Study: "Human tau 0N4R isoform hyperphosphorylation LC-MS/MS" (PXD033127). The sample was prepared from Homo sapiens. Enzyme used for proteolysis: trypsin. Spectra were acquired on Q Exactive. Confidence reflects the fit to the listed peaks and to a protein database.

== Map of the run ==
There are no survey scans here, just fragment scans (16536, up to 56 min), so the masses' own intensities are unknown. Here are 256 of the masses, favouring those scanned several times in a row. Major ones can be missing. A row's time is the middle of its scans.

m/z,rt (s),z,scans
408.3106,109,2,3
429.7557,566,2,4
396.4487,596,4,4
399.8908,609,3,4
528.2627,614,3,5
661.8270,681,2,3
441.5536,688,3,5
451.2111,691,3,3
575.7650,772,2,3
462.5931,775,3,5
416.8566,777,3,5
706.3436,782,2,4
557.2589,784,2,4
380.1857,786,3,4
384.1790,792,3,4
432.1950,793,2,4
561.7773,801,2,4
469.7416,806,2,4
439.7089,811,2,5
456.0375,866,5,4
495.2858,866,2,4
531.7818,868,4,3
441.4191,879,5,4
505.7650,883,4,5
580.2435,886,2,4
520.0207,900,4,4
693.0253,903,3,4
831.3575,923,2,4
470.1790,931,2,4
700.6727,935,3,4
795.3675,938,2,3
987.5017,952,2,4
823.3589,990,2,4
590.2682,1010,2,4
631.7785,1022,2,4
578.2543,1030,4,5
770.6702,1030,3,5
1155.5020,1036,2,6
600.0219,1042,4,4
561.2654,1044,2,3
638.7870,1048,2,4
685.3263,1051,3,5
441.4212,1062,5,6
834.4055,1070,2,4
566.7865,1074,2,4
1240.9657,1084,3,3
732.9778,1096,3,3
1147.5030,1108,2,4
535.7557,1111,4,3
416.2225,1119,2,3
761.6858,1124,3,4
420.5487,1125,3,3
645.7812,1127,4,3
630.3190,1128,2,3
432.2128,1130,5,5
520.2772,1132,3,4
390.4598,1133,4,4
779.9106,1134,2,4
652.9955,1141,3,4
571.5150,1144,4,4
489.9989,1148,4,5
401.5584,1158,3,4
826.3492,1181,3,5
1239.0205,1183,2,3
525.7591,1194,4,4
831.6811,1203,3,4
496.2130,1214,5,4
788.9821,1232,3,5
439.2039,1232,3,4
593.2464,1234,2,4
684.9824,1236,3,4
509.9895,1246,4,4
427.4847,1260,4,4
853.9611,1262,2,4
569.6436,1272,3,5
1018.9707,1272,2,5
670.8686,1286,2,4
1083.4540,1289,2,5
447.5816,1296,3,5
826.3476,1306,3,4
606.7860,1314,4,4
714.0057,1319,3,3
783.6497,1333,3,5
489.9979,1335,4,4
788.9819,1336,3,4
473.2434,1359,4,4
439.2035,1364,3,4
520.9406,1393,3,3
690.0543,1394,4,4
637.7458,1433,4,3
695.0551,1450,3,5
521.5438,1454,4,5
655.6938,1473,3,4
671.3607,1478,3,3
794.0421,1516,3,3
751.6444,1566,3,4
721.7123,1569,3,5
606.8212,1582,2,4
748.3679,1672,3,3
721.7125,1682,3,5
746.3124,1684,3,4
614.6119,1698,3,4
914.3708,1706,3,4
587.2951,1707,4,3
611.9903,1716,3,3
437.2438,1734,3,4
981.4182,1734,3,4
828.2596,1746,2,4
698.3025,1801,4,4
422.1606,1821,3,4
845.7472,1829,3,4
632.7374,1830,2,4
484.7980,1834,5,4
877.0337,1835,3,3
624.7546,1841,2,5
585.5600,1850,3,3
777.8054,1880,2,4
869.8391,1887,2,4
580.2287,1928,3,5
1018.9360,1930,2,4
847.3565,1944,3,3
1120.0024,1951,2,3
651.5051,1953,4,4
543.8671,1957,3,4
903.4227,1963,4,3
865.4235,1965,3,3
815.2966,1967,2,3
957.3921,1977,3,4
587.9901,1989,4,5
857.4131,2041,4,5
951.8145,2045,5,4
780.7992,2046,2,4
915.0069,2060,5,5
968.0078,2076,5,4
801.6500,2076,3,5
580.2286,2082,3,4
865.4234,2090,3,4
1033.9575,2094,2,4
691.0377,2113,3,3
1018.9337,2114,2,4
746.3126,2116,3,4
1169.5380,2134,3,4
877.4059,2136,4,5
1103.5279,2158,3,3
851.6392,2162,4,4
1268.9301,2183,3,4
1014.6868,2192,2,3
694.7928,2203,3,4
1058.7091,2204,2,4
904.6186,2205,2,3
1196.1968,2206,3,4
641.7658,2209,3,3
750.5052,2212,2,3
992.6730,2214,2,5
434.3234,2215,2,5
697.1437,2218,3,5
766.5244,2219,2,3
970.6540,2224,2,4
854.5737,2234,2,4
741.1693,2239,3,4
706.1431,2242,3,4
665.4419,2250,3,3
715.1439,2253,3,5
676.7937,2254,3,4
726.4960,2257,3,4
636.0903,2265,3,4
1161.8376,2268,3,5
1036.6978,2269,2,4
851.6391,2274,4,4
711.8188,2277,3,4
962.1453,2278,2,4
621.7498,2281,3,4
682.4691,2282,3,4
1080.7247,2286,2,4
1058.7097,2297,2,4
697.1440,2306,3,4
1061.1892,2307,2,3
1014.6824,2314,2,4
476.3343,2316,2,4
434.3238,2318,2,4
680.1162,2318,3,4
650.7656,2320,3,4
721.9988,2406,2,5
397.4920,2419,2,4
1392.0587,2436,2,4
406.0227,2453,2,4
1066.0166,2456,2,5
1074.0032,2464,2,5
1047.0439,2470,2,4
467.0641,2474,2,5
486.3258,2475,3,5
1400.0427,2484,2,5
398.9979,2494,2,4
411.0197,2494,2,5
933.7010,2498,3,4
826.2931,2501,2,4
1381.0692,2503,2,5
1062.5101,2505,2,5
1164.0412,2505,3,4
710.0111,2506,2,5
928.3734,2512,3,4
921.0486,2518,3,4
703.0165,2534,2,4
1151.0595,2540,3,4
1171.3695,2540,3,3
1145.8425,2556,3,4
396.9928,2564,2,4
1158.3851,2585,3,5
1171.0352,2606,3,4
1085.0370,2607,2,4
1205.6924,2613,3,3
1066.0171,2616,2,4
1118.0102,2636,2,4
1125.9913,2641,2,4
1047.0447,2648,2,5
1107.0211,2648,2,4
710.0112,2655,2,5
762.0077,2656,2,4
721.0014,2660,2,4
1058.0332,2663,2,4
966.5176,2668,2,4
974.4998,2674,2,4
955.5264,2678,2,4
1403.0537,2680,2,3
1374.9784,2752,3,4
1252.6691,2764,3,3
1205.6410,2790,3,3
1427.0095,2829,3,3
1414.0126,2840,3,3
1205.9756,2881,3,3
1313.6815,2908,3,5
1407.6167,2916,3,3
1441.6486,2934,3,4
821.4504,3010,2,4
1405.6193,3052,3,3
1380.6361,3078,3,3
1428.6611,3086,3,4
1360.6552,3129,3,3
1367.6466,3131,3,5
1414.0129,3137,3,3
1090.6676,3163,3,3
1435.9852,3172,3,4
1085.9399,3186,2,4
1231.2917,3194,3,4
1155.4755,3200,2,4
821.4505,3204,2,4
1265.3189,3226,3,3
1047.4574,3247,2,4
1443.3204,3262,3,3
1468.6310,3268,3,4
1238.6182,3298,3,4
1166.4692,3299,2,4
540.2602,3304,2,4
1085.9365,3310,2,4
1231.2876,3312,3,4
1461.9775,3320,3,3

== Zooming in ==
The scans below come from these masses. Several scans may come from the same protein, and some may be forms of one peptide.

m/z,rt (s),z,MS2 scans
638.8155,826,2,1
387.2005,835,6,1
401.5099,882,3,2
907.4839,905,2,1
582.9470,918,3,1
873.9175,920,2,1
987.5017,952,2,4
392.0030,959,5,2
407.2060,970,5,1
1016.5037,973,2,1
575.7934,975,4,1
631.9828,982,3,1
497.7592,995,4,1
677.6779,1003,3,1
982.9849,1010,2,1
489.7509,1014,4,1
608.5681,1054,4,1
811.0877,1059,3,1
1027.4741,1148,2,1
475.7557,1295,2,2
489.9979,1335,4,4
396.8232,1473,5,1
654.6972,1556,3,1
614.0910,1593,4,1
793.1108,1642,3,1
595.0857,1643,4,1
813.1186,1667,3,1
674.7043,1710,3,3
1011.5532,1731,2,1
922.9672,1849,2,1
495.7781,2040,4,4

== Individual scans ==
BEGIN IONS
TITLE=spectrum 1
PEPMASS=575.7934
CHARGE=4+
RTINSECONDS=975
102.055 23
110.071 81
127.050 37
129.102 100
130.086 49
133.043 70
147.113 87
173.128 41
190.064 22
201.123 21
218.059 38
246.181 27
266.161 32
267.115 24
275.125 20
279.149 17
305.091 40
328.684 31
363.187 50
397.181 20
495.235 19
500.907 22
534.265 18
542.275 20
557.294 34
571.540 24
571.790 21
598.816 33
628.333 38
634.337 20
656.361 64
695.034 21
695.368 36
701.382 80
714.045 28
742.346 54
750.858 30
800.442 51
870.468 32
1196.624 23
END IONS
Candidate: C(+57.02)GSLGNIHHKPGGGQVE(-18.01)VKSEK, very weak
Fragment matches: immonium E at 102.055; immonium H at 110.071; y1-H2O at 129.102; y1-NH3 at 130.086; a1 at 133.043; y1 at 147.113; internal SL-CO at 173.128; a2 at 190.064; internal SL at 201.123; b2 at 218.059; internal HK at 266.161; internal HH at 275.125; b3 at 305.091; y3 at 363.187; internal PGGGQ at 397.181; b15+++ at 500.907; parent-NH3++++ at 571.540; parent-NH3++++ 13C at 571.790; y12++ at 598.816; y18+++ at 628.333; y20+++ at 695.034; y20+++ 13C at 695.368; y6 at 701.382; y21+++ at 714.045; b15-NH3++ at 742.346; b15++ at 750.858; y7 at 800.442; y12 at 1196.624

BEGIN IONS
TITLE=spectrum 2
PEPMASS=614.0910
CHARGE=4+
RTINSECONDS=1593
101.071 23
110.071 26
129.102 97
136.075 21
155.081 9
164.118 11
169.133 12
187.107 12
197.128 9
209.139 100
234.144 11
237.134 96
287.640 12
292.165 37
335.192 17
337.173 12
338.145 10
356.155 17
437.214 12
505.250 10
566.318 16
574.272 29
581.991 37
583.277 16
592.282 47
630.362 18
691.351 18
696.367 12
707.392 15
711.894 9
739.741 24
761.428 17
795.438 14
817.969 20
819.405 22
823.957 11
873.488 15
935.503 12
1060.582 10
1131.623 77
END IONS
Candidate: HVPGGGSVQIVYKPVDLSK(+58.01)VTSK, moderate
Fragment matches: immonium Q at 101.071; immonium H at 110.071; y1-H2O at 129.102; immonium Y at 136.075; internal PG at 155.081; internal VP-CO at 169.133; internal SV at 187.107; internal VP at 197.128; a2 at 209.139; y2 at 234.144; b2 at 237.134; b7-H2O++ at 287.640; internal YK at 292.165; y3 at 335.192; b8-H2O++ at 337.173; internal PGGGS at 356.155; b6 at 505.250; y10++ at 566.318; b7-H2O at 574.272; b7 at 592.282; y11++ at 630.362; b8 at 691.351; y6 at 707.392; y12++ at 711.894; y21+++ at 739.741; y13++ at 761.428; y14++ at 817.969; b9 at 819.405; y15-NH3++ at 873.488; y8 at 935.503; y20++ at 1060.582; y10 at 1131.623

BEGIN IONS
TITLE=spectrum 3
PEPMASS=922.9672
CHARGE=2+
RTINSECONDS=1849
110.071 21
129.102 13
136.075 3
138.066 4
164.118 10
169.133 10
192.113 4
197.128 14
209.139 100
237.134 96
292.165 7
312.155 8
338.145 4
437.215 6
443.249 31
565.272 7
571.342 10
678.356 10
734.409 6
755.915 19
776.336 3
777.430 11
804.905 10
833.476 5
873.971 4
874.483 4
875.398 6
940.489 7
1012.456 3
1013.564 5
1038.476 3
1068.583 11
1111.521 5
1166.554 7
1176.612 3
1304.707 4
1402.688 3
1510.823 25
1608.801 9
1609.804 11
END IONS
Candidate: HVPGGGS(+79.97)VQIVYKPVDL, strong
Fragment matches: immonium H at 110.071; immonium Y at 136.075; internal VP-CO at 169.133; internal VP at 197.128; a2 at 209.139; b2 at 237.134; internal YK at 292.165; internal PVD at 312.155; y4 at 443.249; y5 at 571.342; y6 at 734.409; y15-H3PO4++ at 755.915; y15++ at 804.905; y7 at 833.476; parent-H3PO4++ at 873.971; b10 at 1012.456; b11 at 1111.521; b12-H3PO4 at 1176.612; b13-H3PO4 at 1304.707; b13 at 1402.688; y15-H3PO4 at 1510.823; y15 at 1608.801; y15 13C at 1609.804

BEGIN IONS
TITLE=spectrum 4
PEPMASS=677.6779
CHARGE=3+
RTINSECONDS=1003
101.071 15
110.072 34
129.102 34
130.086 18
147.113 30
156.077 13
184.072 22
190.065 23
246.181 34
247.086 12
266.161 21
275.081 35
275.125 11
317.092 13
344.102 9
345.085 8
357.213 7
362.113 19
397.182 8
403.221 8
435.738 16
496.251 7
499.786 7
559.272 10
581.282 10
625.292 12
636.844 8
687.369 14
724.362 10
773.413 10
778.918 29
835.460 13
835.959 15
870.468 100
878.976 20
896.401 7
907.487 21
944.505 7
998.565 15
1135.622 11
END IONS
Candidate: (+57.02)-C(+57.02)GSLGNIHHKPGGGQVEVK, strong
Fragment matches: immonium Q at 101.071; immonium H at 110.072; y1-H2O at 129.102; y1-NH3 at 130.086; y1 at 147.113; a1 at 190.065; y2 at 246.181; a2 at 247.086; internal HK at 266.161; b2 at 275.081; internal HH at 275.125; b3-H2O at 344.102; y3-H2O at 357.213; b3 at 362.113; internal PGGGQ at 397.182; internal HHK at 403.221; y9++ at 435.738; internal PGGGQV at 496.251; y10++ at 499.786; b10++ at 581.282; y12++ at 636.844; y8 at 773.413; y15++ at 778.918; y16++ at 835.460; y16++ 13C at 835.959; y9 at 870.468; y17++ at 878.976; b8 at 896.401; y18++ at 907.487; y10 at 998.565; y11 at 1135.622

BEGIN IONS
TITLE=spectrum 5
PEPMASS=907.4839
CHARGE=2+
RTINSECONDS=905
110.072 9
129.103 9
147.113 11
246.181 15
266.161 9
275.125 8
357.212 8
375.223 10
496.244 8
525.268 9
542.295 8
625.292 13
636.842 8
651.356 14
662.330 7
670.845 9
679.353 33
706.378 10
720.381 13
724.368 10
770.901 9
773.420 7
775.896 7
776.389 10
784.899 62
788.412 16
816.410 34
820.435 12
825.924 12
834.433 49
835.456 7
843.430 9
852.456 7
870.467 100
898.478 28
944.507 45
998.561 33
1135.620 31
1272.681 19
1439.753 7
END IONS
Against scan 4, this peptide measures about 217.06 Da lighter. Shared peaks include scan 4's y1, y2, y8, y9, y10, y11, y12++ and y16++. Moved by the same mass: that scan's b8 to 679.353 (b7 here).
Candidate: GSLGNIHHKPGGGQVEVK, very strong
Fragment matches: immonium H at 110.072; y1-H2O at 129.103; y1 at 147.113; y2 at 246.181; internal HK at 266.161; internal HH at 275.125; y3-H2O at 357.212; y3 at 375.223; b6-NH3 at 525.268; b6 at 542.295; y12++ at 636.842; a7 at 651.356; b7-NH3 at 662.330; b14++ at 670.845; b7 at 679.353; b15++ at 720.381; y8 at 773.420; b16-H2O++ at 775.896; b16-NH3++ at 776.389; b16++ at 784.899; a8 at 788.412; b8 at 816.410; b17-NH3++ at 825.924; b17++ at 834.433; y16++ at 835.456; y9-H2O at 852.456; y9 at 870.467; parent-H2O++ at 898.478; b9 at 944.507; y10 at 998.561; y11 at 1135.620; y12 at 1272.681; b15 at 1439.753

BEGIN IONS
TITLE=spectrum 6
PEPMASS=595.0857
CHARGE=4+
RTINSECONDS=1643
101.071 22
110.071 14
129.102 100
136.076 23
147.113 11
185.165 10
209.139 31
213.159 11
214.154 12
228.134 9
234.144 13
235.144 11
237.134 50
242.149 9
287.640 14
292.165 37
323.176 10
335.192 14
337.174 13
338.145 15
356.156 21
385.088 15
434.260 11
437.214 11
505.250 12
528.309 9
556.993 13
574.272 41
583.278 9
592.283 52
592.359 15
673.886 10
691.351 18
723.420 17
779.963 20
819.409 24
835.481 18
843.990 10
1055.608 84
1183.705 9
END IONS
Candidate: HVPGGGSVQIVYKPVDLS(-18.01)KVTSK, weak; or HVPGGGSVQIVYKPVD(-18.01)LSKVTSK, weak
The peaks do not settle the modification site.
Fragment matches, assuming the first: immonium Q at 101.071; immonium H at 110.071; y1-H2O at 129.102; immonium Y at 136.076; y1 at 147.113; internal IV-CO at 185.165; a2 at 209.139; internal IV at 213.159; internal QI-CO at 214.154; internal VQ at 228.134; y2 at 234.144; b2 at 237.134; internal QI at 242.149; b7-H2O++ at 287.640; internal YK at 292.165; y3 at 335.192; b8-H2O++ at 337.174; internal PGGGS at 356.156; y4 at 434.260; b6 at 505.250; y10++ at 528.309; b7-H2O at 574.272; b7 at 592.283; y11++ at 592.359; y12++ at 673.886; b8 at 691.351; y13++ at 723.420; y14++ at 779.963; b9 at 819.409; y15-NH3++ at 835.481; y15++ at 843.990; y10 at 1055.608; y11 at 1183.705

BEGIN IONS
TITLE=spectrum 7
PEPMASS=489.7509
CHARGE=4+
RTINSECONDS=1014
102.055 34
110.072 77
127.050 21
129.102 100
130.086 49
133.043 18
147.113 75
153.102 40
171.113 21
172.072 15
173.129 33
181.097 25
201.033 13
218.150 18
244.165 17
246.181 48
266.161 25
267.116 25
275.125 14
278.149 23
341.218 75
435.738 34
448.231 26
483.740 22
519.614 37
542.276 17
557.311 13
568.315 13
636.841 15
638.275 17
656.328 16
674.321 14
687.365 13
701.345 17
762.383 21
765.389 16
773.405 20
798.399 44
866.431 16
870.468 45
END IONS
Candidate: C(+57.02)GS(-18.01)LGNIHHKPGGGQVEVK, very weak
Fragment matches: immonium E at 102.055; immonium H at 110.072; y1-H2O at 129.102; y1-NH3 at 130.086; a1 at 133.043; y1 at 147.113; internal GGG at 172.072; y2 at 246.181; y9++ at 435.738; y15+++ at 519.614; y16+++ at 557.311; y11++ at 568.315; y12++ at 636.841; y9 at 870.468

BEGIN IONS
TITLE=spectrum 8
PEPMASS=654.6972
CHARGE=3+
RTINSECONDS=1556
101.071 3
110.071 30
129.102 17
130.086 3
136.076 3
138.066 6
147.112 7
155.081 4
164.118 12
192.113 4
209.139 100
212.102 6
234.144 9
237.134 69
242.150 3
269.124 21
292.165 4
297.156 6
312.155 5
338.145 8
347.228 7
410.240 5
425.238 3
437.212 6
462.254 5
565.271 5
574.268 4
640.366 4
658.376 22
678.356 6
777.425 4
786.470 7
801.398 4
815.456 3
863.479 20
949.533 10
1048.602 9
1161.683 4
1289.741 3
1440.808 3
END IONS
Candidate: HVPGGGS(-18.01)VQIVYKPVDLSK, moderate
Fragment matches: immonium Q at 101.071; immonium H at 110.071; y1-H2O at 129.102; y1-NH3 at 130.086; immonium Y at 136.076; y1 at 147.112; internal PG at 155.081; a2 at 209.139; internal PGG at 212.102; y2 at 234.144; b2 at 237.134; internal QI at 242.150; internal PGGG at 269.124; internal YK at 292.165; internal S(-18.01)VQ at 297.156; internal PVD at 312.155; internal PGGGS(-18.01) at 338.145; y3 at 347.228; internal S(-18.01)VQI at 410.240; internal PVDL at 425.238; internal PGGGS(-18.01)V at 437.212; y4 at 462.254; b7 at 574.268; y6-H2O at 640.366; y6 at 658.376; y7 at 786.470; b9 at 801.398; y17++ at 863.479; y8 at 949.533; y9 at 1048.602; y10 at 1161.683; y11 at 1289.741; y13-NH3 at 1440.808

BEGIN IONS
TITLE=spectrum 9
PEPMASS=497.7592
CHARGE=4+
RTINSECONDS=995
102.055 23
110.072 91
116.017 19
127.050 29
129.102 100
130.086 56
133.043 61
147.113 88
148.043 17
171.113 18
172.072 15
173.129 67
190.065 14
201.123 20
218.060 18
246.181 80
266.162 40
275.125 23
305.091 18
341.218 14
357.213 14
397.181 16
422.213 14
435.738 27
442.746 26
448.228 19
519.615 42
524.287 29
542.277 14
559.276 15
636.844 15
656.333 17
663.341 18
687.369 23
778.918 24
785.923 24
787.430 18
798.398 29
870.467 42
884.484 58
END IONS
Candidate: no confident match

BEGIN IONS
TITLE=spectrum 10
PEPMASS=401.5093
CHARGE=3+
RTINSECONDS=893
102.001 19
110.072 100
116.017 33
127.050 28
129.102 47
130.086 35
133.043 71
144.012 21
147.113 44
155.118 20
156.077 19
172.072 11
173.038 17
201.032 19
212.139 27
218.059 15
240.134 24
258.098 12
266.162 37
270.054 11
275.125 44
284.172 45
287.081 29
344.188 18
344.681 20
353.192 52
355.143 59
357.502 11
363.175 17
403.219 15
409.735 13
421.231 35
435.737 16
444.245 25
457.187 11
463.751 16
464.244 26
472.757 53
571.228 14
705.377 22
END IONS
Candidate: C(+57.02)GS(+79.97)LGNIHHK, very strong
Fragment matches: immonium H at 110.072; y1-H2O at 129.102; y1-NH3 at 130.086; a1 at 133.043; y1 at 147.113; internal GN at 172.072; b2 at 218.059; y2-H2O at 266.162; internal HH at 275.125; y2 at 284.172; b3-H3PO4 at 287.081; y6-NH3++ at 344.681; y6++ at 353.192; y3-H2O at 403.219; y7++ at 409.735; y3 at 421.231; y8-H3PO4++ at 444.245; b5-H3PO4 at 457.187; y9-H3PO4++ at 472.757; b6-H3PO4 at 571.228; y6 at 705.377

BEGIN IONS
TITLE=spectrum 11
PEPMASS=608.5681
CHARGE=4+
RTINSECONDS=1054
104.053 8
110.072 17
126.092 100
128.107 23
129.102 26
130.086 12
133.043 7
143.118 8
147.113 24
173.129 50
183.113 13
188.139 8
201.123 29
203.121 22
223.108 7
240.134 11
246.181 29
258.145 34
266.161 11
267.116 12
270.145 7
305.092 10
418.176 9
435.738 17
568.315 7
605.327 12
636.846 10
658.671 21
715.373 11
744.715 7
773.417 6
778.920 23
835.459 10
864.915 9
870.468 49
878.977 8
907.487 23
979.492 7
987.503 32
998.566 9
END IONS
Compared with scan 4, the neutral mass is about 400.23 Da heavier. The peaks in common include that scan's y9, y9++, y10, y12++, y15++, y16++, y17++ and y18++.
Candidate: VTSK(+42.01)C(+57.02)GSLGNIHHKPGGGQVEVK, strong
Fragment matches: immonium H at 110.072; immonium K(ac)-NH3 at 126.092; y1-H2O at 129.102; y1-NH3 at 130.086; immonium C(cam) at 133.043; immonium K(ac) at 143.118; y1 at 147.113; a2 at 173.129; b2-H2O at 183.113; b2 at 201.123; internal SK(+42.01)-H2O at 240.134; y2 at 246.181; internal SK(+42.01) at 258.145; internal HK at 266.161; b3-H2O at 270.145; internal C(+57.02)GS at 305.092; internal SK(+42.01)C(+57.02) at 418.176; y9++ at 435.738; y11++ at 568.315; y18+++ at 605.327; y12++ at 636.846; y19+++ at 658.671; y20+++ at 715.373; y8 at 773.417; y15++ at 778.920; y16++ at 835.459; y9 at 870.468; y17++ at 878.977; y18++ at 907.487; b19++ at 979.492; y19++ at 987.503; y10 at 998.566

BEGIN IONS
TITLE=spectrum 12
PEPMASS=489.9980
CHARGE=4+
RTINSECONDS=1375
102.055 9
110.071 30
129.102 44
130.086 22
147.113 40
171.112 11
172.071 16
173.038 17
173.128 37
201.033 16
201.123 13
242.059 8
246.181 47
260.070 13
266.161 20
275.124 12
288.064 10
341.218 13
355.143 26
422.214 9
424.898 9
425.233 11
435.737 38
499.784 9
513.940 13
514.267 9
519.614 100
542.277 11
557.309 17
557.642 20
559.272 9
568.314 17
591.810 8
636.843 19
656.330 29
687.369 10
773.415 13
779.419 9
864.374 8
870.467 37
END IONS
Compared with scan 4, this peptide measures about 74.05 Da lighter. Shared peaks include scan 4's y1, y2, y8, y9, y9++, y10++ and y12++. Shifted by that mass: that scan's b2 to 201.033, b3 to 288.064.
Candidate: C(+39.99)GSLGNIHHKPGGGQVEVK, moderate
Fragment matches: immonium E at 102.055; immonium H at 110.071; y1-H2O at 129.102; y1-NH3 at 130.086; y1 at 147.113; internal LG at 171.112; internal GN at 172.071; a2 at 173.038; internal SL-CO at 173.128; b2 at 201.033; internal SL at 201.123; y2 at 246.181; a3 at 260.070; internal HK at 266.161; internal HH at 275.124; b3 at 288.064; internal GNIH at 422.214; y12+++ at 424.898; y12+++ 13C at 425.233; y9++ at 435.737; y10++ at 499.784; y15+++ at 519.614; y16+++ at 557.309; y16+++ 13C at 557.642; y11++ at 568.314; y12++ at 636.843; y8 at 773.415; y9 at 870.467

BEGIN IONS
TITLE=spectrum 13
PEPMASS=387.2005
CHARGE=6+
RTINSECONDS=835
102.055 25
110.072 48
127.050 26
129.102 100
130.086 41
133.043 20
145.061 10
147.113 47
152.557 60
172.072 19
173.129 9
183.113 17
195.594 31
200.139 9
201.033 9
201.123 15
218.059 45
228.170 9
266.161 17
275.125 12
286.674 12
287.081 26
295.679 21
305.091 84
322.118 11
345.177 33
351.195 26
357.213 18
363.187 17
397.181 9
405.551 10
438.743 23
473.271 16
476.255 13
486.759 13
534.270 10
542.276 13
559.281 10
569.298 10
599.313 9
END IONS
Candidate: C(+57.02)GSLGNIHHKPGGGQVEVKSEK, strong
Fragment matches: immonium E at 102.055; immonium H at 110.072; internal GS-H2O at 127.050; y1-H2O at 129.102; y1-NH3 at 130.086; a1 at 133.043; internal GS at 145.061; y1 at 147.113; internal GN at 172.072; internal SL-CO at 173.129; internal SL-H2O at 183.113; internal SL at 201.123; b2 at 218.059; internal VK at 228.170; internal HK at 266.161; internal HH at 275.125; y5-H2O++ at 286.674; b3-H2O at 287.081; y5++ at 295.679; b3 at 305.091; y3-H2O at 345.177; y6-H2O++ at 351.195; internal EVK at 357.213; y3 at 363.187; internal PGGGQ at 397.181; y12+++ at 405.551; y4-H2O at 473.271; y12-NH3++ at 599.313

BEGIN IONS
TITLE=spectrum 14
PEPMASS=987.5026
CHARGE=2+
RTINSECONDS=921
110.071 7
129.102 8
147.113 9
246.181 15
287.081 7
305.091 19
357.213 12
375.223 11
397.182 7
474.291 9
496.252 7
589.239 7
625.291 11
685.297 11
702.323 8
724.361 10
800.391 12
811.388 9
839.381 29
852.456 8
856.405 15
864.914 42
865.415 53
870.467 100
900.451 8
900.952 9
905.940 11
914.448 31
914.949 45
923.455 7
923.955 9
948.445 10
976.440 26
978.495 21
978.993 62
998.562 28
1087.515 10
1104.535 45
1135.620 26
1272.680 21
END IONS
Against scan 4, the neutral mass is about 57.02 Da lighter. Shared peaks include that scan's y1, y2, y9, y10 and y11. Shifted by that mass: that scan's b3 to 305.091, b8 to 839.381.
Candidate: C(+57.02)GSLGNIHHKPGGGQVEVK, very strong
Fragment matches: immonium H at 110.071; y1-H2O at 129.102; y1 at 147.113; y2 at 246.181; b3-H2O at 287.081; b3 at 305.091; y3-H2O at 357.213; y3 at 375.223; internal PGGGQ at 397.182; y4 at 474.291; internal PGGGQV at 496.252; b6 at 589.239; b7-NH3 at 685.297; b7 at 702.323; b16++ at 800.391; a8 at 811.388; b8 at 839.381; y9-H2O at 852.456; b17-NH3++ at 856.405; b17++ at 864.914; b17++ 13C at 865.415; y9 at 870.467; b18-NH3++ at 905.940; b18++ at 914.448; b18++ 13C at 914.949; a9 at 948.445; b9 at 976.440; parent-H2O++ at 978.495; parent-NH3++ at 978.993; y10 at 998.562; b10-NH3 at 1087.515; b10 at 1104.535; y11 at 1135.620; y12 at 1272.680

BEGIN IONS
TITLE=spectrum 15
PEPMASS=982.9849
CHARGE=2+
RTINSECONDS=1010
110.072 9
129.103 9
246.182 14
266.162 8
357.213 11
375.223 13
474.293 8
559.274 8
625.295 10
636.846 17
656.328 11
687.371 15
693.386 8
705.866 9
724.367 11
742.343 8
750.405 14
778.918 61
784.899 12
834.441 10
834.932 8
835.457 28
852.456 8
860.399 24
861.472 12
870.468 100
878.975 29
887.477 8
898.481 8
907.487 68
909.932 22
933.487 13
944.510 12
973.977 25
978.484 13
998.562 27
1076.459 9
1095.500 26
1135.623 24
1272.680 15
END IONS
Compared with scan 14, the neutral mass is about 9.04 Da lighter. The peaks in common include scan 14's y2, y3, y4, y9, y10, y11 and y12. Shifted by that mass, divided by the ion's charge: that scan's b10 to 1095.500, b17++ to 860.399, b18++ to 909.932.
Candidate: C(+47.98)GSLGNIHHKPGGGQVEVK, strong
Fragment matches: immonium H at 110.072; y1-H2O at 129.103; y2 at 246.182; internal HK at 266.162; y3-H2O at 357.213; y3 at 375.223; y4 at 474.293; b12++ at 625.295; y12++ at 636.846; y13++ at 693.386; y14++ at 750.405; y15++ at 778.918; y16++ at 835.457; y9-H2O at 852.456; b17++ at 860.399; y9 at 870.468; y17++ at 878.975; y18-H2O++ at 898.481; y18++ at 907.487; b18++ at 909.932; parent-H2O++ at 973.977; y10 at 998.562; b10 at 1095.500; y11 at 1135.623; y12 at 1272.680

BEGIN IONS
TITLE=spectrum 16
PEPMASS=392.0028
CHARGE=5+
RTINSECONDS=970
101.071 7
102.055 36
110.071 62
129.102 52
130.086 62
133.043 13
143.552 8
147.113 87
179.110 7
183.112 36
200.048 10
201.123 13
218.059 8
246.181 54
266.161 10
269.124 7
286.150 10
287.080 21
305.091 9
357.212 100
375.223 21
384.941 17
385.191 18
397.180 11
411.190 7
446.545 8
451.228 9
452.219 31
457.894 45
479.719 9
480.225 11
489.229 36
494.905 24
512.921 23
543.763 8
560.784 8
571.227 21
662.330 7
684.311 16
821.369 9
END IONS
Relative to scan 14, this peptide measures about 18.01 Da lighter. Recurring here: that scan's y1, y2 and y3. Moved by the same mass: that scan's b3 to 287.080, b6 to 571.227, b7 to 684.311, b8 to 821.369.
Candidate: C(+57.02)GS(-18.01)LGNIHHKPGGGQVEVK, weak
Fragment matches: immonium Q at 101.071; immonium E at 102.055; immonium H at 110.071; y1-H2O at 129.102; y1-NH3 at 130.086; a1 at 133.043; y1 at 147.113; y3-H2O++ at 179.110; internal S(-18.01)L at 183.112; b2-H2O at 200.048; b2 at 218.059; y2 at 246.181; internal HK at 266.161; internal PGGG at 269.124; b3 at 287.080; y3-H2O at 357.212; y3 at 375.223; internal PGGGQ at 397.180; b8++ at 411.190; b14+++ at 452.219; b9++ at 479.719; b15+++ at 494.905; b10++ at 543.763; b6 at 571.227; b7 at 684.311; b8 at 821.369

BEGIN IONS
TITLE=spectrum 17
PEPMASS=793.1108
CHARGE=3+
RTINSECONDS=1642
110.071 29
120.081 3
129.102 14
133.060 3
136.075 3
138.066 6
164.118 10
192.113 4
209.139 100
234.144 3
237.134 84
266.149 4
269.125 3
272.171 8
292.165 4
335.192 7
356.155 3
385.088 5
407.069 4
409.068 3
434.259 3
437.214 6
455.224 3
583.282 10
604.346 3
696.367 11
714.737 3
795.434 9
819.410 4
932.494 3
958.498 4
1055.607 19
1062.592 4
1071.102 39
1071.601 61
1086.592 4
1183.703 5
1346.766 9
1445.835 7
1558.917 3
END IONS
Candidate: HVPGGGSVQIVYKPVDLS(-18.01)KVTSK, very weak; or HVPGGGSVQIVYKPVD(-18.01)LSKVTSK, very weak
The peaks do not settle the modification site.
Fragment matches, assuming the first: immonium H at 110.071; y1-H2O at 129.102; immonium Y at 136.075; a2 at 209.139; y2 at 234.144; b2 at 237.134; internal PGGG at 269.125; internal YK at 292.165; y3 at 335.192; internal PGGGS at 356.155; y4 at 434.259; internal PGGGSV at 455.224; b9 at 819.410; b10 at 932.494; y10 at 1055.607; y21-NH3++ at 1062.592; y21++ at 1071.102; y21++ 13C at 1071.601; y11 at 1183.703; y12 at 1346.766; y13 at 1445.835; y14 at 1558.917

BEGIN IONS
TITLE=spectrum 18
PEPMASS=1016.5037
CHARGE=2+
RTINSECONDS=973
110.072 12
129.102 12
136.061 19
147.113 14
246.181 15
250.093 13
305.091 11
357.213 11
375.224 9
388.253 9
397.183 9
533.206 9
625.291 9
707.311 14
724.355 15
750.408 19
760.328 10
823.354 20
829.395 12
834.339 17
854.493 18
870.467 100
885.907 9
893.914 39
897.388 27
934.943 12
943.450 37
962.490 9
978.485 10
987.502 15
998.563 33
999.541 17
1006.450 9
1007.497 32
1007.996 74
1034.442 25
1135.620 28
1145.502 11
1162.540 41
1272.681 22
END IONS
Candidate: none found

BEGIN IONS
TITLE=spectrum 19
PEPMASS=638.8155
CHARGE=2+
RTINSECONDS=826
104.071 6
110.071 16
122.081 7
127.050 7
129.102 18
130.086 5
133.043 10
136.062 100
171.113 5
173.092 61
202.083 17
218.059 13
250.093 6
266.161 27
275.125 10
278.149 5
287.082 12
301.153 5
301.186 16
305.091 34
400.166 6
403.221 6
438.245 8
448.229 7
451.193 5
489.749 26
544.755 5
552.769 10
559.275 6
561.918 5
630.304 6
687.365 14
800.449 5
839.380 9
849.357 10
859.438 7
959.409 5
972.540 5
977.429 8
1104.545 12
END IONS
Against scan 14, this peptide measures about 697.37 Da lighter. The peaks in common include that scan's b3, b8 and b10. Shifted by that mass: that scan's y9 to 173.092 (y2 here), y10 to 301.186 (y3 here), y11 to 438.245 (y4 here).
Candidate: C(+57.02)GSLGNIHHKPG, very strong
Fragment matches: immonium H at 110.071; a1 at 133.043; internal LG at 171.113; y2 at 173.092; b2 at 218.059; internal HK at 266.161; internal HH at 275.125; b3-H2O at 287.082; y3 at 301.186; b3 at 305.091; b4-H2O at 400.166; internal HHK at 403.221; y4 at 438.245; b10++ at 552.769; parent-NH3++ at 630.304; b8 at 839.380; y8 at 859.438; b9-NH3 at 959.409; y9 at 972.540; b10 at 1104.545

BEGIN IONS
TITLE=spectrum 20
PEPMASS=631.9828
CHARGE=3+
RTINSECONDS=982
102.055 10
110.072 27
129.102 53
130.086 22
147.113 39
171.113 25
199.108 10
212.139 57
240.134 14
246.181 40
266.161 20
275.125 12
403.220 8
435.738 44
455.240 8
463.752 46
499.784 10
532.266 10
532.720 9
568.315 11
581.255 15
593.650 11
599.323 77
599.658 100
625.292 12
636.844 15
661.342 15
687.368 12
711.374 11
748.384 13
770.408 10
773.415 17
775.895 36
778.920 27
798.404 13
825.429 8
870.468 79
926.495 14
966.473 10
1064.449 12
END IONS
Relative to scan 5, the neutral mass is about 79.97 Da heavier. The peaks in common include scan 5's y1, y2, y8, y9 and y12++.
Candidate: GS(+79.97)LGNIHHKPGGGQVEVK, very strong
Fragment matches: immonium E at 102.055; immonium H at 110.072; y1-H2O at 129.102; y1-NH3 at 130.086; y1 at 147.113; internal LG at 171.113; b3-H3PO4 at 240.134; y2 at 246.181; internal HK at 266.161; internal HH at 275.125; internal HHK at 403.220; y9++ at 435.738; b9-H3PO4++ at 463.752; y10++ at 499.784; y11++ at 568.315; parent-H3PO4+++ at 599.323; parent-H3PO4+++ 13C at 599.658; y12++ at 636.844; b7-H3PO4 at 661.342; b15-H3PO4++ at 711.374; y15-NH3++ at 770.408; y8 at 773.415; b16-H3PO4++ at 775.895; y15++ at 778.920; b8-H3PO4 at 798.404; b17-H3PO4++ at 825.429; y9 at 870.468; b9-H3PO4 at 926.495

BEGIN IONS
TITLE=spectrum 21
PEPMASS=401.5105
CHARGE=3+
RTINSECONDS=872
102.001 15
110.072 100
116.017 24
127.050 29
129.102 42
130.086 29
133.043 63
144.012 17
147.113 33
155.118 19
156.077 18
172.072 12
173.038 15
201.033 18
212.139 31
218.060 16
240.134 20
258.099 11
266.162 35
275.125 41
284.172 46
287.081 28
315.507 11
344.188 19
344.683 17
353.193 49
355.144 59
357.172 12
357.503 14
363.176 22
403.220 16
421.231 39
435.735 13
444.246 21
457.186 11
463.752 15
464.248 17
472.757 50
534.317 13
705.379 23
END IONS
Same precursor as scan 10 and at about the same time. The peaks in common include that scan's b2, y1, y2, y3, y6 and y6++.
Candidate: C(+57.02)GS(+79.97)LGNIHHK, very strong
Fragment matches: immonium H at 110.072; y1-H2O at 129.102; y1-NH3 at 130.086; a1 at 133.043; y1 at 147.113; internal GN at 172.072; b2 at 218.060; y2-H2O at 266.162; internal HH at 275.125; y2 at 284.172; b3-H3PO4 at 287.081; y6-NH3++ at 344.683; y6++ at 353.193; y3-H2O at 403.220; y3 at 421.231; y8-H3PO4++ at 444.246; b5-H3PO4 at 457.186; y9-H3PO4++ at 472.757; y4 at 534.317; y6 at 705.379

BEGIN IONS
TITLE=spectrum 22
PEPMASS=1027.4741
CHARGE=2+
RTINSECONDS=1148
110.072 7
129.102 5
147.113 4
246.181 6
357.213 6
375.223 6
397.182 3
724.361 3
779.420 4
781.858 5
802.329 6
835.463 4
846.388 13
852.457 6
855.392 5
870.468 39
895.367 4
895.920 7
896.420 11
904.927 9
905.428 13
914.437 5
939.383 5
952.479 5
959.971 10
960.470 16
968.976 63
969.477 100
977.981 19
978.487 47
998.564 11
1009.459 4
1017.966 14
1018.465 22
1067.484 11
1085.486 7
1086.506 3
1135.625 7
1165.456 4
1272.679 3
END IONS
Against scan 4, this peptide measures about 22.92 Da heavier. Shared peaks include scan 4's y1, y2, y9, y10, y11 and y16++.
Candidate: C(+57.02)GS(+79.97)LGNIHHKPGGGQVEVK, strong
Fragment matches: immonium H at 110.072; y1-H2O at 129.102; y1 at 147.113; y2 at 246.181; y3-H2O at 357.213; y3 at 375.223; internal PGGGQ at 397.182; y16++ at 835.463; y9-H2O at 852.457; y9 at 870.468; parent-H3PO4++ at 978.487; y10 at 998.564; y11 at 1135.625; y12 at 1272.679

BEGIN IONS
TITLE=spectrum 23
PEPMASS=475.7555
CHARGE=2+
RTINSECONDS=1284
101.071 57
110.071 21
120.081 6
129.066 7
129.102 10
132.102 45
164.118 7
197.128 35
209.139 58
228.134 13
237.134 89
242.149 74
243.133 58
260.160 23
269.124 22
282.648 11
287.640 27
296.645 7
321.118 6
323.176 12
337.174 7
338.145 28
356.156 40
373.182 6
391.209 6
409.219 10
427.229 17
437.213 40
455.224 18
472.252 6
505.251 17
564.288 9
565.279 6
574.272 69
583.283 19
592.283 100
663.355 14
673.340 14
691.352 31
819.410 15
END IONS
Candidate: HVPGGGSVQI, very strong
Fragment matches: immonium Q at 101.071; immonium H at 110.071; y1 at 132.102; internal VP at 197.128; a2 at 209.139; internal VQ at 228.134; b2 at 237.134; y2-H2O at 242.149; y2-NH3 at 243.133; y2 at 260.160; internal PGGG at 269.124; b7-H2O++ at 287.640; b7++ at 296.645; b8-H2O++ at 337.174; internal PGGGS at 356.156; b4 at 391.209; internal PGGGSV at 455.224; b6 at 505.251; a7 at 564.288; b7-H2O at 574.272; b7 at 592.283; a8 at 663.355; b8-H2O at 673.340; b8 at 691.352; b9 at 819.410

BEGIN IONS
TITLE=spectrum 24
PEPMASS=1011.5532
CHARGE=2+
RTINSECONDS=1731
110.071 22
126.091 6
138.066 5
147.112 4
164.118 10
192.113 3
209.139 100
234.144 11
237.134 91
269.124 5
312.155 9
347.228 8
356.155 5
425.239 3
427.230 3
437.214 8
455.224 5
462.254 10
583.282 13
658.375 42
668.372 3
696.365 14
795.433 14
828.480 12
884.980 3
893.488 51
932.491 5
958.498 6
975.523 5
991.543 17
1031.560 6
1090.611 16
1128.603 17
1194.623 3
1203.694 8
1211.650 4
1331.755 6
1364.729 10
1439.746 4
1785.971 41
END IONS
Compared with scan 23, the neutral mass is about 1071.60 Da heavier. The peaks in common include scan 23's b2. Moved by the same mass: that scan's y1 to 1203.694 (y10 here), y2 to 1331.755 (y11 here).
Candidate: HVPGGGSVQIVYK(+42.01)PVDLSK, strong
Fragment matches: immonium H at 110.071; immonium K(ac)-NH3 at 126.091; y1 at 147.112; a2 at 209.139; y2 at 234.144; b2 at 237.134; internal PGGG at 269.124; internal PVD at 312.155; y3 at 347.228; internal PGGGS at 356.155; internal PVDL at 425.239; internal PGGGSV at 455.224; y4 at 462.254; y6 at 658.375; y7 at 828.480; y17-NH3++ at 884.980; y17++ at 893.488; b10 at 932.491; y8 at 991.543; b11 at 1031.560; y9 at 1090.611; b12 at 1194.623; y10 at 1203.694; y11 at 1331.755; b13 at 1364.729; y17 at 1785.971

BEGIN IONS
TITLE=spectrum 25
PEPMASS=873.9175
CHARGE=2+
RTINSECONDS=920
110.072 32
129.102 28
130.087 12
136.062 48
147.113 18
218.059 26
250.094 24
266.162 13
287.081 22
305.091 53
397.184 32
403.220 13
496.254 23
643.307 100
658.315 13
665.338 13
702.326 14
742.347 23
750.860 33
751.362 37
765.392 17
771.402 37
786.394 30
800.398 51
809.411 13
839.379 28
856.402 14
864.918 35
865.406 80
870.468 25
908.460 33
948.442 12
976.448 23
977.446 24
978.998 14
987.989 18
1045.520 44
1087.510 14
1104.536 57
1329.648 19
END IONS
Relative to scan 14, this peptide measures about 227.17 Da lighter. Shared peaks include that scan's b3, b7, b8, b9, b10 and b16++. Shifted by that mass: that scan's y9 to 643.307 (y7 here), y10 to 771.402 (y8 here), y11 to 908.460 (y9 here), y12 to 1045.520 (y10 here).
Candidate: C(+57.02)GSLGNIHHKPGGGQVE, very strong
Fragment matches: immonium H at 110.072; b2 at 218.059; internal HK at 266.162; b3-H2O at 287.081; b3 at 305.091; internal PGGGQ at 397.184; internal HHK at 403.220; internal PGGGQV at 496.254; y7 at 643.307; b13++ at 658.315; y13++ at 665.338; b7 at 702.326; b15-NH3++ at 742.347; b15++ at 750.860; b15++ 13C at 751.362; y15++ at 765.392; y8 at 771.402; b16++ at 800.398; b8 at 839.379; parent-H2O++ at 864.918; parent-NH3++ at 865.406; y9 at 908.460; a9 at 948.442; b9 at 976.448; b9 13C at 977.446; y10 at 1045.520; b10-NH3 at 1087.510; b10 at 1104.536

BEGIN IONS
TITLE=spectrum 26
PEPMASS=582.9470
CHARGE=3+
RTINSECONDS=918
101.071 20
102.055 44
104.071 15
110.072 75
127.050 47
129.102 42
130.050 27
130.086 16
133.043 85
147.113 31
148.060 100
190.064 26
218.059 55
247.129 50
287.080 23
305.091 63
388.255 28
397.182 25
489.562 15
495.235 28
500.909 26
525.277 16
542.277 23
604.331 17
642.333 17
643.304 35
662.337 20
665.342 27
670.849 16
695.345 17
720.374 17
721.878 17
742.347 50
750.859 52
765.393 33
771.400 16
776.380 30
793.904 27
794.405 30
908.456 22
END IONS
Same neutral mass as scan 25, in a different charge state and at about the same time. Recurring here: that scan's b2, b3, b15++, y7, y8, y9, y13++ and y15++.
Candidate: C(+57.02)GSLGNIHHKPGGGQVE, very strong
Fragment matches: immonium Q at 101.071; immonium E at 102.055; immonium H at 110.072; y1-H2O at 130.050; a1 at 133.043; y1 at 148.060; a2 at 190.064; b2 at 218.059; y2 at 247.129; b3-H2O at 287.080; b3 at 305.091; internal PGGGQ at 397.182; y7 at 643.304; y13++ at 665.342; y14++ at 721.878; b15-NH3++ at 742.347; b15++ at 750.859; y15++ at 765.393; y8 at 771.400; y16++ at 793.904; y16++ 13C at 794.405; y9 at 908.456

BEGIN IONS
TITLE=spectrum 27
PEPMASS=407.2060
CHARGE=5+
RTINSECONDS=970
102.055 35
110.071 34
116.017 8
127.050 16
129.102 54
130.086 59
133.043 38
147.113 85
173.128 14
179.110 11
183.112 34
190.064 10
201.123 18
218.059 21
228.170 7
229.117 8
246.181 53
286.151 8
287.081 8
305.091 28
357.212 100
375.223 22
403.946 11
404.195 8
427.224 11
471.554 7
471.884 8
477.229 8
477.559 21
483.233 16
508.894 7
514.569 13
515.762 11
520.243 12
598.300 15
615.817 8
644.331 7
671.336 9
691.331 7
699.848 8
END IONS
Candidate: C(+57.02)GSLGNIHHK(+58.01)PGGGQVEVK, very weak
Fragment matches: immonium E at 102.055; immonium H at 110.071; y1-H2O at 129.102; y1-NH3 at 130.086; a1 at 133.043; y1 at 147.113; internal SL-CO at 173.128; y3-H2O++ at 179.110; internal SL-H2O at 183.112; a2 at 190.064; internal SL at 201.123; b2 at 218.059; y2-H2O at 228.170; internal VE at 229.117; y2 at 246.181; b3-H2O at 287.081; b3 at 305.091; y3-H2O at 357.212; y3 at 375.223; y9-NH3++ at 427.224; b14+++ at 477.559; b15+++ at 520.243

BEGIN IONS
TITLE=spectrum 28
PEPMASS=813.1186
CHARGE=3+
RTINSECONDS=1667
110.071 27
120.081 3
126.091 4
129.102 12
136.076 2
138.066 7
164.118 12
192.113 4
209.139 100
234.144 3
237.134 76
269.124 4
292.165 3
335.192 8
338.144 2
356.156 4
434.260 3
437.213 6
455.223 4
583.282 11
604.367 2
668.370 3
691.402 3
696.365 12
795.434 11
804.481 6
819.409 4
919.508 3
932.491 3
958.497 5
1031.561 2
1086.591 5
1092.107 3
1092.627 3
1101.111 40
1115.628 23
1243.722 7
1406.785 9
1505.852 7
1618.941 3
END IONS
Against scan 24, the neutral mass is about 415.24 Da heavier. Shared peaks include that scan's b2, b10, b11 and y2. Moved by the same mass, divided by the ion's charge: that scan's y7 to 1243.722 (y11 here), y8 to 1406.785 (y12 here), y9 to 1505.852 (y13 here), y10 to 1618.941 (y14 here), y17++ to 1101.111 (y21++ here).
Candidate: HVPGGGSVQIVYKPVDLSK(+42.01)VTSK, strong
Fragment matches: immonium H at 110.071; immonium K(ac)-NH3 at 126.091; y1-H2O at 129.102; immonium Y at 136.076; a2 at 209.139; y2 at 234.144; b2 at 237.134; internal PGGG at 269.124; internal YK at 292.165; y3 at 335.192; internal PGGGS at 356.156; y4 at 434.260; internal PGGGSV at 455.223; y5 at 604.367; y6 at 691.402; y7 at 804.481; b9 at 819.409; y8 at 919.508; b10 at 932.491; b11 at 1031.561; y21-H2O++ at 1092.107; y21++ at 1101.111; y10 at 1115.628; y11 at 1243.722; y12 at 1406.785; y13 at 1505.852; y14 at 1618.941

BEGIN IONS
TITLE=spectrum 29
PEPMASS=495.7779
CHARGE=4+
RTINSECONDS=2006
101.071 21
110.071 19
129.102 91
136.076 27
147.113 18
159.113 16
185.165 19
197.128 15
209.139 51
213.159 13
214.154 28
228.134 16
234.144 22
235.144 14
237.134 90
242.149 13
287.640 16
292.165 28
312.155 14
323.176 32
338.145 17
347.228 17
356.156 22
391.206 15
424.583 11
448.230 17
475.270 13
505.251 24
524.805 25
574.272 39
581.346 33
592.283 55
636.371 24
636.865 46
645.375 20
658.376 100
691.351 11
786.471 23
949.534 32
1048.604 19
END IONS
Compared with scan 24, this peptide measures about 42.01 Da lighter. Shared peaks include scan 24's b2, y1, y2, y3 and y6. Moved by the same mass: that scan's y7 to 786.471, y8 to 949.534, y9 to 1048.604.
Candidate: HVPGGGSVQIVYKPVDLSK, very strong
Fragment matches: immonium Q at 101.071; immonium H at 110.071; y1-H2O at 129.102; immonium Y at 136.076; y1 at 147.113; internal IV-CO at 185.165; internal VP at 197.128; a2 at 209.139; internal IV at 213.159; internal QI-CO at 214.154; internal VQ at 228.134; y2 at 234.144; b2 at 237.134; internal QI at 242.149; b7-H2O++ at 287.640; internal YK at 292.165; internal PVD at 312.155; y3 at 347.228; internal PGGGS at 356.156; b4 at 391.206; b5 at 448.230; y8++ at 475.270; b6 at 505.251; y9++ at 524.805; b7-H2O at 574.272; y10++ at 581.346; b7 at 592.283; y11-H2O++ at 636.371; y11-NH3++ at 636.865; y11++ at 645.375; y6 at 658.376; b8 at 691.351; y7 at 786.471; y8 at 949.534; y9 at 1048.604

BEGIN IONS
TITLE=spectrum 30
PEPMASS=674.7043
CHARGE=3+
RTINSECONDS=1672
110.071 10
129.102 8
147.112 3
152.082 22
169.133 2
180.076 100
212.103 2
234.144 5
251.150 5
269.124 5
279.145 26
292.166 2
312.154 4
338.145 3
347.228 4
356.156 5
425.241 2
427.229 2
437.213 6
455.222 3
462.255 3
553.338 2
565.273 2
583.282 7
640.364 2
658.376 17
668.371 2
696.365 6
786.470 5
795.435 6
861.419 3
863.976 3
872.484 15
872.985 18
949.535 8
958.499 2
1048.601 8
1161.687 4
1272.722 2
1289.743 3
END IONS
The same neutral mass as scan 24, at another charge. A modification may sit on another residue here, which would move the fragments between the two sites. Shared peaks include that scan's y1, y2, y3, y4 and y6.
Candidate: (+42.01)-HVPGGGSVQIVYKPVDLSK, strong
Fragment matches: immonium H at 110.071; y1-H2O at 129.102; y1 at 147.112; a1 at 152.082; b1 at 180.076; internal PGG at 212.103; y2 at 234.144; a2 at 251.150; internal PGGG at 269.124; b2 at 279.145; internal YK at 292.166; internal PVD at 312.154; y3 at 347.228; internal PGGGS at 356.156; internal PVDL at 425.241; internal PGGGSV at 455.222; y4 at 462.255; y6-H2O at 640.364; y6 at 658.376; y7 at 786.470; b9 at 861.419; y17-NH3++ at 863.976; y17++ at 872.484; y17++ 13C at 872.985; y8 at 949.535; y9 at 1048.601; y10 at 1161.687; y11-NH3 at 1272.722; y11 at 1289.743

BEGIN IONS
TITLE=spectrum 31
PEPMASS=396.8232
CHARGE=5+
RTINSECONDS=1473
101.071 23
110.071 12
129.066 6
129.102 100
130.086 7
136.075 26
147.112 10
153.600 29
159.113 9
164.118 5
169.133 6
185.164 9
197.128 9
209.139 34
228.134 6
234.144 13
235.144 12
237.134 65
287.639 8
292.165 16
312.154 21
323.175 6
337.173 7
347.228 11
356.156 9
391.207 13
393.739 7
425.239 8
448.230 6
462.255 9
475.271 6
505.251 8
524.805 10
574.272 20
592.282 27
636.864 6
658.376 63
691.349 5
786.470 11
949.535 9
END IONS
Same neutral mass as scan 29, at another charge, but 9 min earlier. Shared peaks include that scan's y1, y2, y3, y6, y7, y8, y8++ and y9++.
Candidate: HVPGGGSVQIVYKPVDLSK, very strong
Fragment matches: immonium Q at 101.071; immonium H at 110.071; y1-H2O at 129.102; y1-NH3 at 130.086; immonium Y at 136.075; y1 at 147.112; internal VP-CO at 169.133; internal VP at 197.128; a2 at 209.139; internal VQ at 228.134; y2 at 234.144; b2 at 237.134; b7-H2O++ at 287.639; internal YK at 292.165; internal PVD at 312.154; b8-H2O++ at 337.173; y3 at 347.228; internal PGGGS at 356.156; b4 at 391.207; y7++ at 393.739; internal PVDL at 425.239; b5 at 448.230; y4 at 462.255; y8++ at 475.271; b6 at 505.251; y9++ at 524.805; b7-H2O at 574.272; b7 at 592.282; y11-NH3++ at 636.864; y6 at 658.376; b8 at 691.349; y7 at 786.470; y8 at 949.535

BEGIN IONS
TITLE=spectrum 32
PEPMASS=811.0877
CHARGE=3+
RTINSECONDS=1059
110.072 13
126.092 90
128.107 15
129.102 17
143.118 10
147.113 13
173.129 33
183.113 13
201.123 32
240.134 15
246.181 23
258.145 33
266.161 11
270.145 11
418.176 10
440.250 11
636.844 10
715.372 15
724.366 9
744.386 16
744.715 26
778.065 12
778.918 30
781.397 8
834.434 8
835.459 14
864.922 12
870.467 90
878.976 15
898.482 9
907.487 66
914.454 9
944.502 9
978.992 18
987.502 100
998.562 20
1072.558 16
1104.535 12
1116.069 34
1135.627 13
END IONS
The same neutral mass as scan 11, at another charge and at about the same time. Recurring here: scan 11's y10, y12++, y15++, y16++, y17++, y18++, y19++ and y20+++.
Candidate: VTSK(+42.01)C(+57.02)GSLGNIHHKPGGGQVEVK, strong
Fragment matches: immonium H at 110.072; immonium K(ac)-NH3 at 126.092; y1-H2O at 129.102; immonium K(ac) at 143.118; y1 at 147.113; a2 at 173.129; b2-H2O at 183.113; b2 at 201.123; internal SK(+42.01)-H2O at 240.134; y2 at 246.181; internal SK(+42.01) at 258.145; internal HK at 266.161; b3-H2O at 270.145; internal SK(+42.01)C(+57.02) at 418.176; b4-H2O at 440.250; y12++ at 636.844; y20+++ at 715.372; y21+++ at 744.386; y21+++ 13C at 744.715; y22+++ at 778.065; y15++ at 778.918; b14++ at 781.397; y16++ at 835.459; y9 at 870.467; y17++ at 878.976; y18-H2O++ at 898.482; y18++ at 907.487; y19-NH3++ at 978.992; y19++ at 987.502; y10 at 998.562; y20++ at 1072.558; y21++ at 1116.069; y11 at 1135.627

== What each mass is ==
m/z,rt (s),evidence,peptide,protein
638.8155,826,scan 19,C(+57.02)GSLGNIHHKPG,MAPT
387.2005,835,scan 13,C(+57.02)GSLGNIHHKPGGGQVEVKSEK,MAPT
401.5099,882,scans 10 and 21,C(+57.02)GS(+79.97)LGNIHHK,MAPT
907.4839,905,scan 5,GSLGNIHHKPGGGQVEVK,MAPT
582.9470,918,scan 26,C(+57.02)GSLGNIHHKPGGGQVE,MAPT
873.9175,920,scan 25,C(+57.02)GSLGNIHHKPGGGQVE,MAPT
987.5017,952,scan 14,C(+57.02)GSLGNIHHKPGGGQVEVK,MAPT
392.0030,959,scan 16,C(+57.02)GS(-18.01)LGNIHHKPGGGQVEVK (uncertain),"MAPT, if the peptide is right"
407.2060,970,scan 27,C(+57.02)GSLGNIHHK(+58.01)PGGGQVEVK (only a guess),"MAPT, if the peptide is right"
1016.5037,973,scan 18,unassigned,-
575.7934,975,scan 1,C(+57.02)GSLGNIHHKPGGGQVE(-18.01)VKSEK (only a guess),"MAPT, if the peptide is right"
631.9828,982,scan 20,GS(+79.97)LGNIHHKPGGGQVEVK,MAPT
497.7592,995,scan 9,unassigned,-
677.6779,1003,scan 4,(+57.02)-C(+57.02)GSLGNIHHKPGGGQVEVK,MAPT
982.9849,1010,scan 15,C(+47.98)GSLGNIHHKPGGGQVEVK,MAPT
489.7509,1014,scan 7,C(+57.02)GS(-18.01)LGNIHHKPGGGQVEVK (only a guess),"MAPT, if the peptide is right"
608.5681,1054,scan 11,VTSK(+42.01)C(+57.02)GSLGNIHHKPGGGQVEVK,MAPT
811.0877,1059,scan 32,VTSK(+42.01)C(+57.02)GSLGNIHHKPGGGQVEVK,MAPT
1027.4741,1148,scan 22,C(+57.02)GS(+79.97)LGNIHHKPGGGQVEVK,MAPT
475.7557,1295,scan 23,HVPGGGSVQI,MAPT
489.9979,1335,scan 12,C(+39.99)GSLGNIHHKPGGGQVEVK (uncertain),"MAPT, if the peptide is right"
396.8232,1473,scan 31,HVPGGGSVQIVYKPVDLSK,MAPT
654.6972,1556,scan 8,HVPGGGS(-18.01)VQIVYKPVDLSK (uncertain),"MAPT, if the peptide is right"
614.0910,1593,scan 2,HVPGGGSVQIVYKPVDLSK(+58.01)VTSK (uncertain),"MAPT, if the peptide is right"
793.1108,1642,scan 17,HVPGGGSVQIVYKPVDLS(-18.01)KVTSK (only a guess),"MAPT, if the peptide is right"
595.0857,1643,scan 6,HVPGGGSVQIVYKPVDLS(-18.01)KVTSK (site uncertain),MAPT
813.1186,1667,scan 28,HVPGGGSVQIVYKPVDLSK(+42.01)VTSK,MAPT
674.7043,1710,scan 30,(+42.01)-HVPGGGSVQIVYKPVDLSK,MAPT
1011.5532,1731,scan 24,HVPGGGSVQIVYK(+42.01)PVDLSK,MAPT
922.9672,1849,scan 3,HVPGGGS(+79.97)VQIVYKPVDL,MAPT
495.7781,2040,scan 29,HVPGGGSVQIVYKPVDLSK,MAPT

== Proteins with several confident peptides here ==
- Scans 3, 4, 5, 6, 10, 11, 13, 14, 15, 19, 20, 21, 22, 23, 24, 25, 26, 28, 29, 30, 31 and 32: 11 peptides of Microtubule-associated protein tau (MAPT, P10636). These scans cover residues 616-660 of its 758 residues. Scans 1, 2, 7, 8, 12, 16, 17 and 27 may belong here too.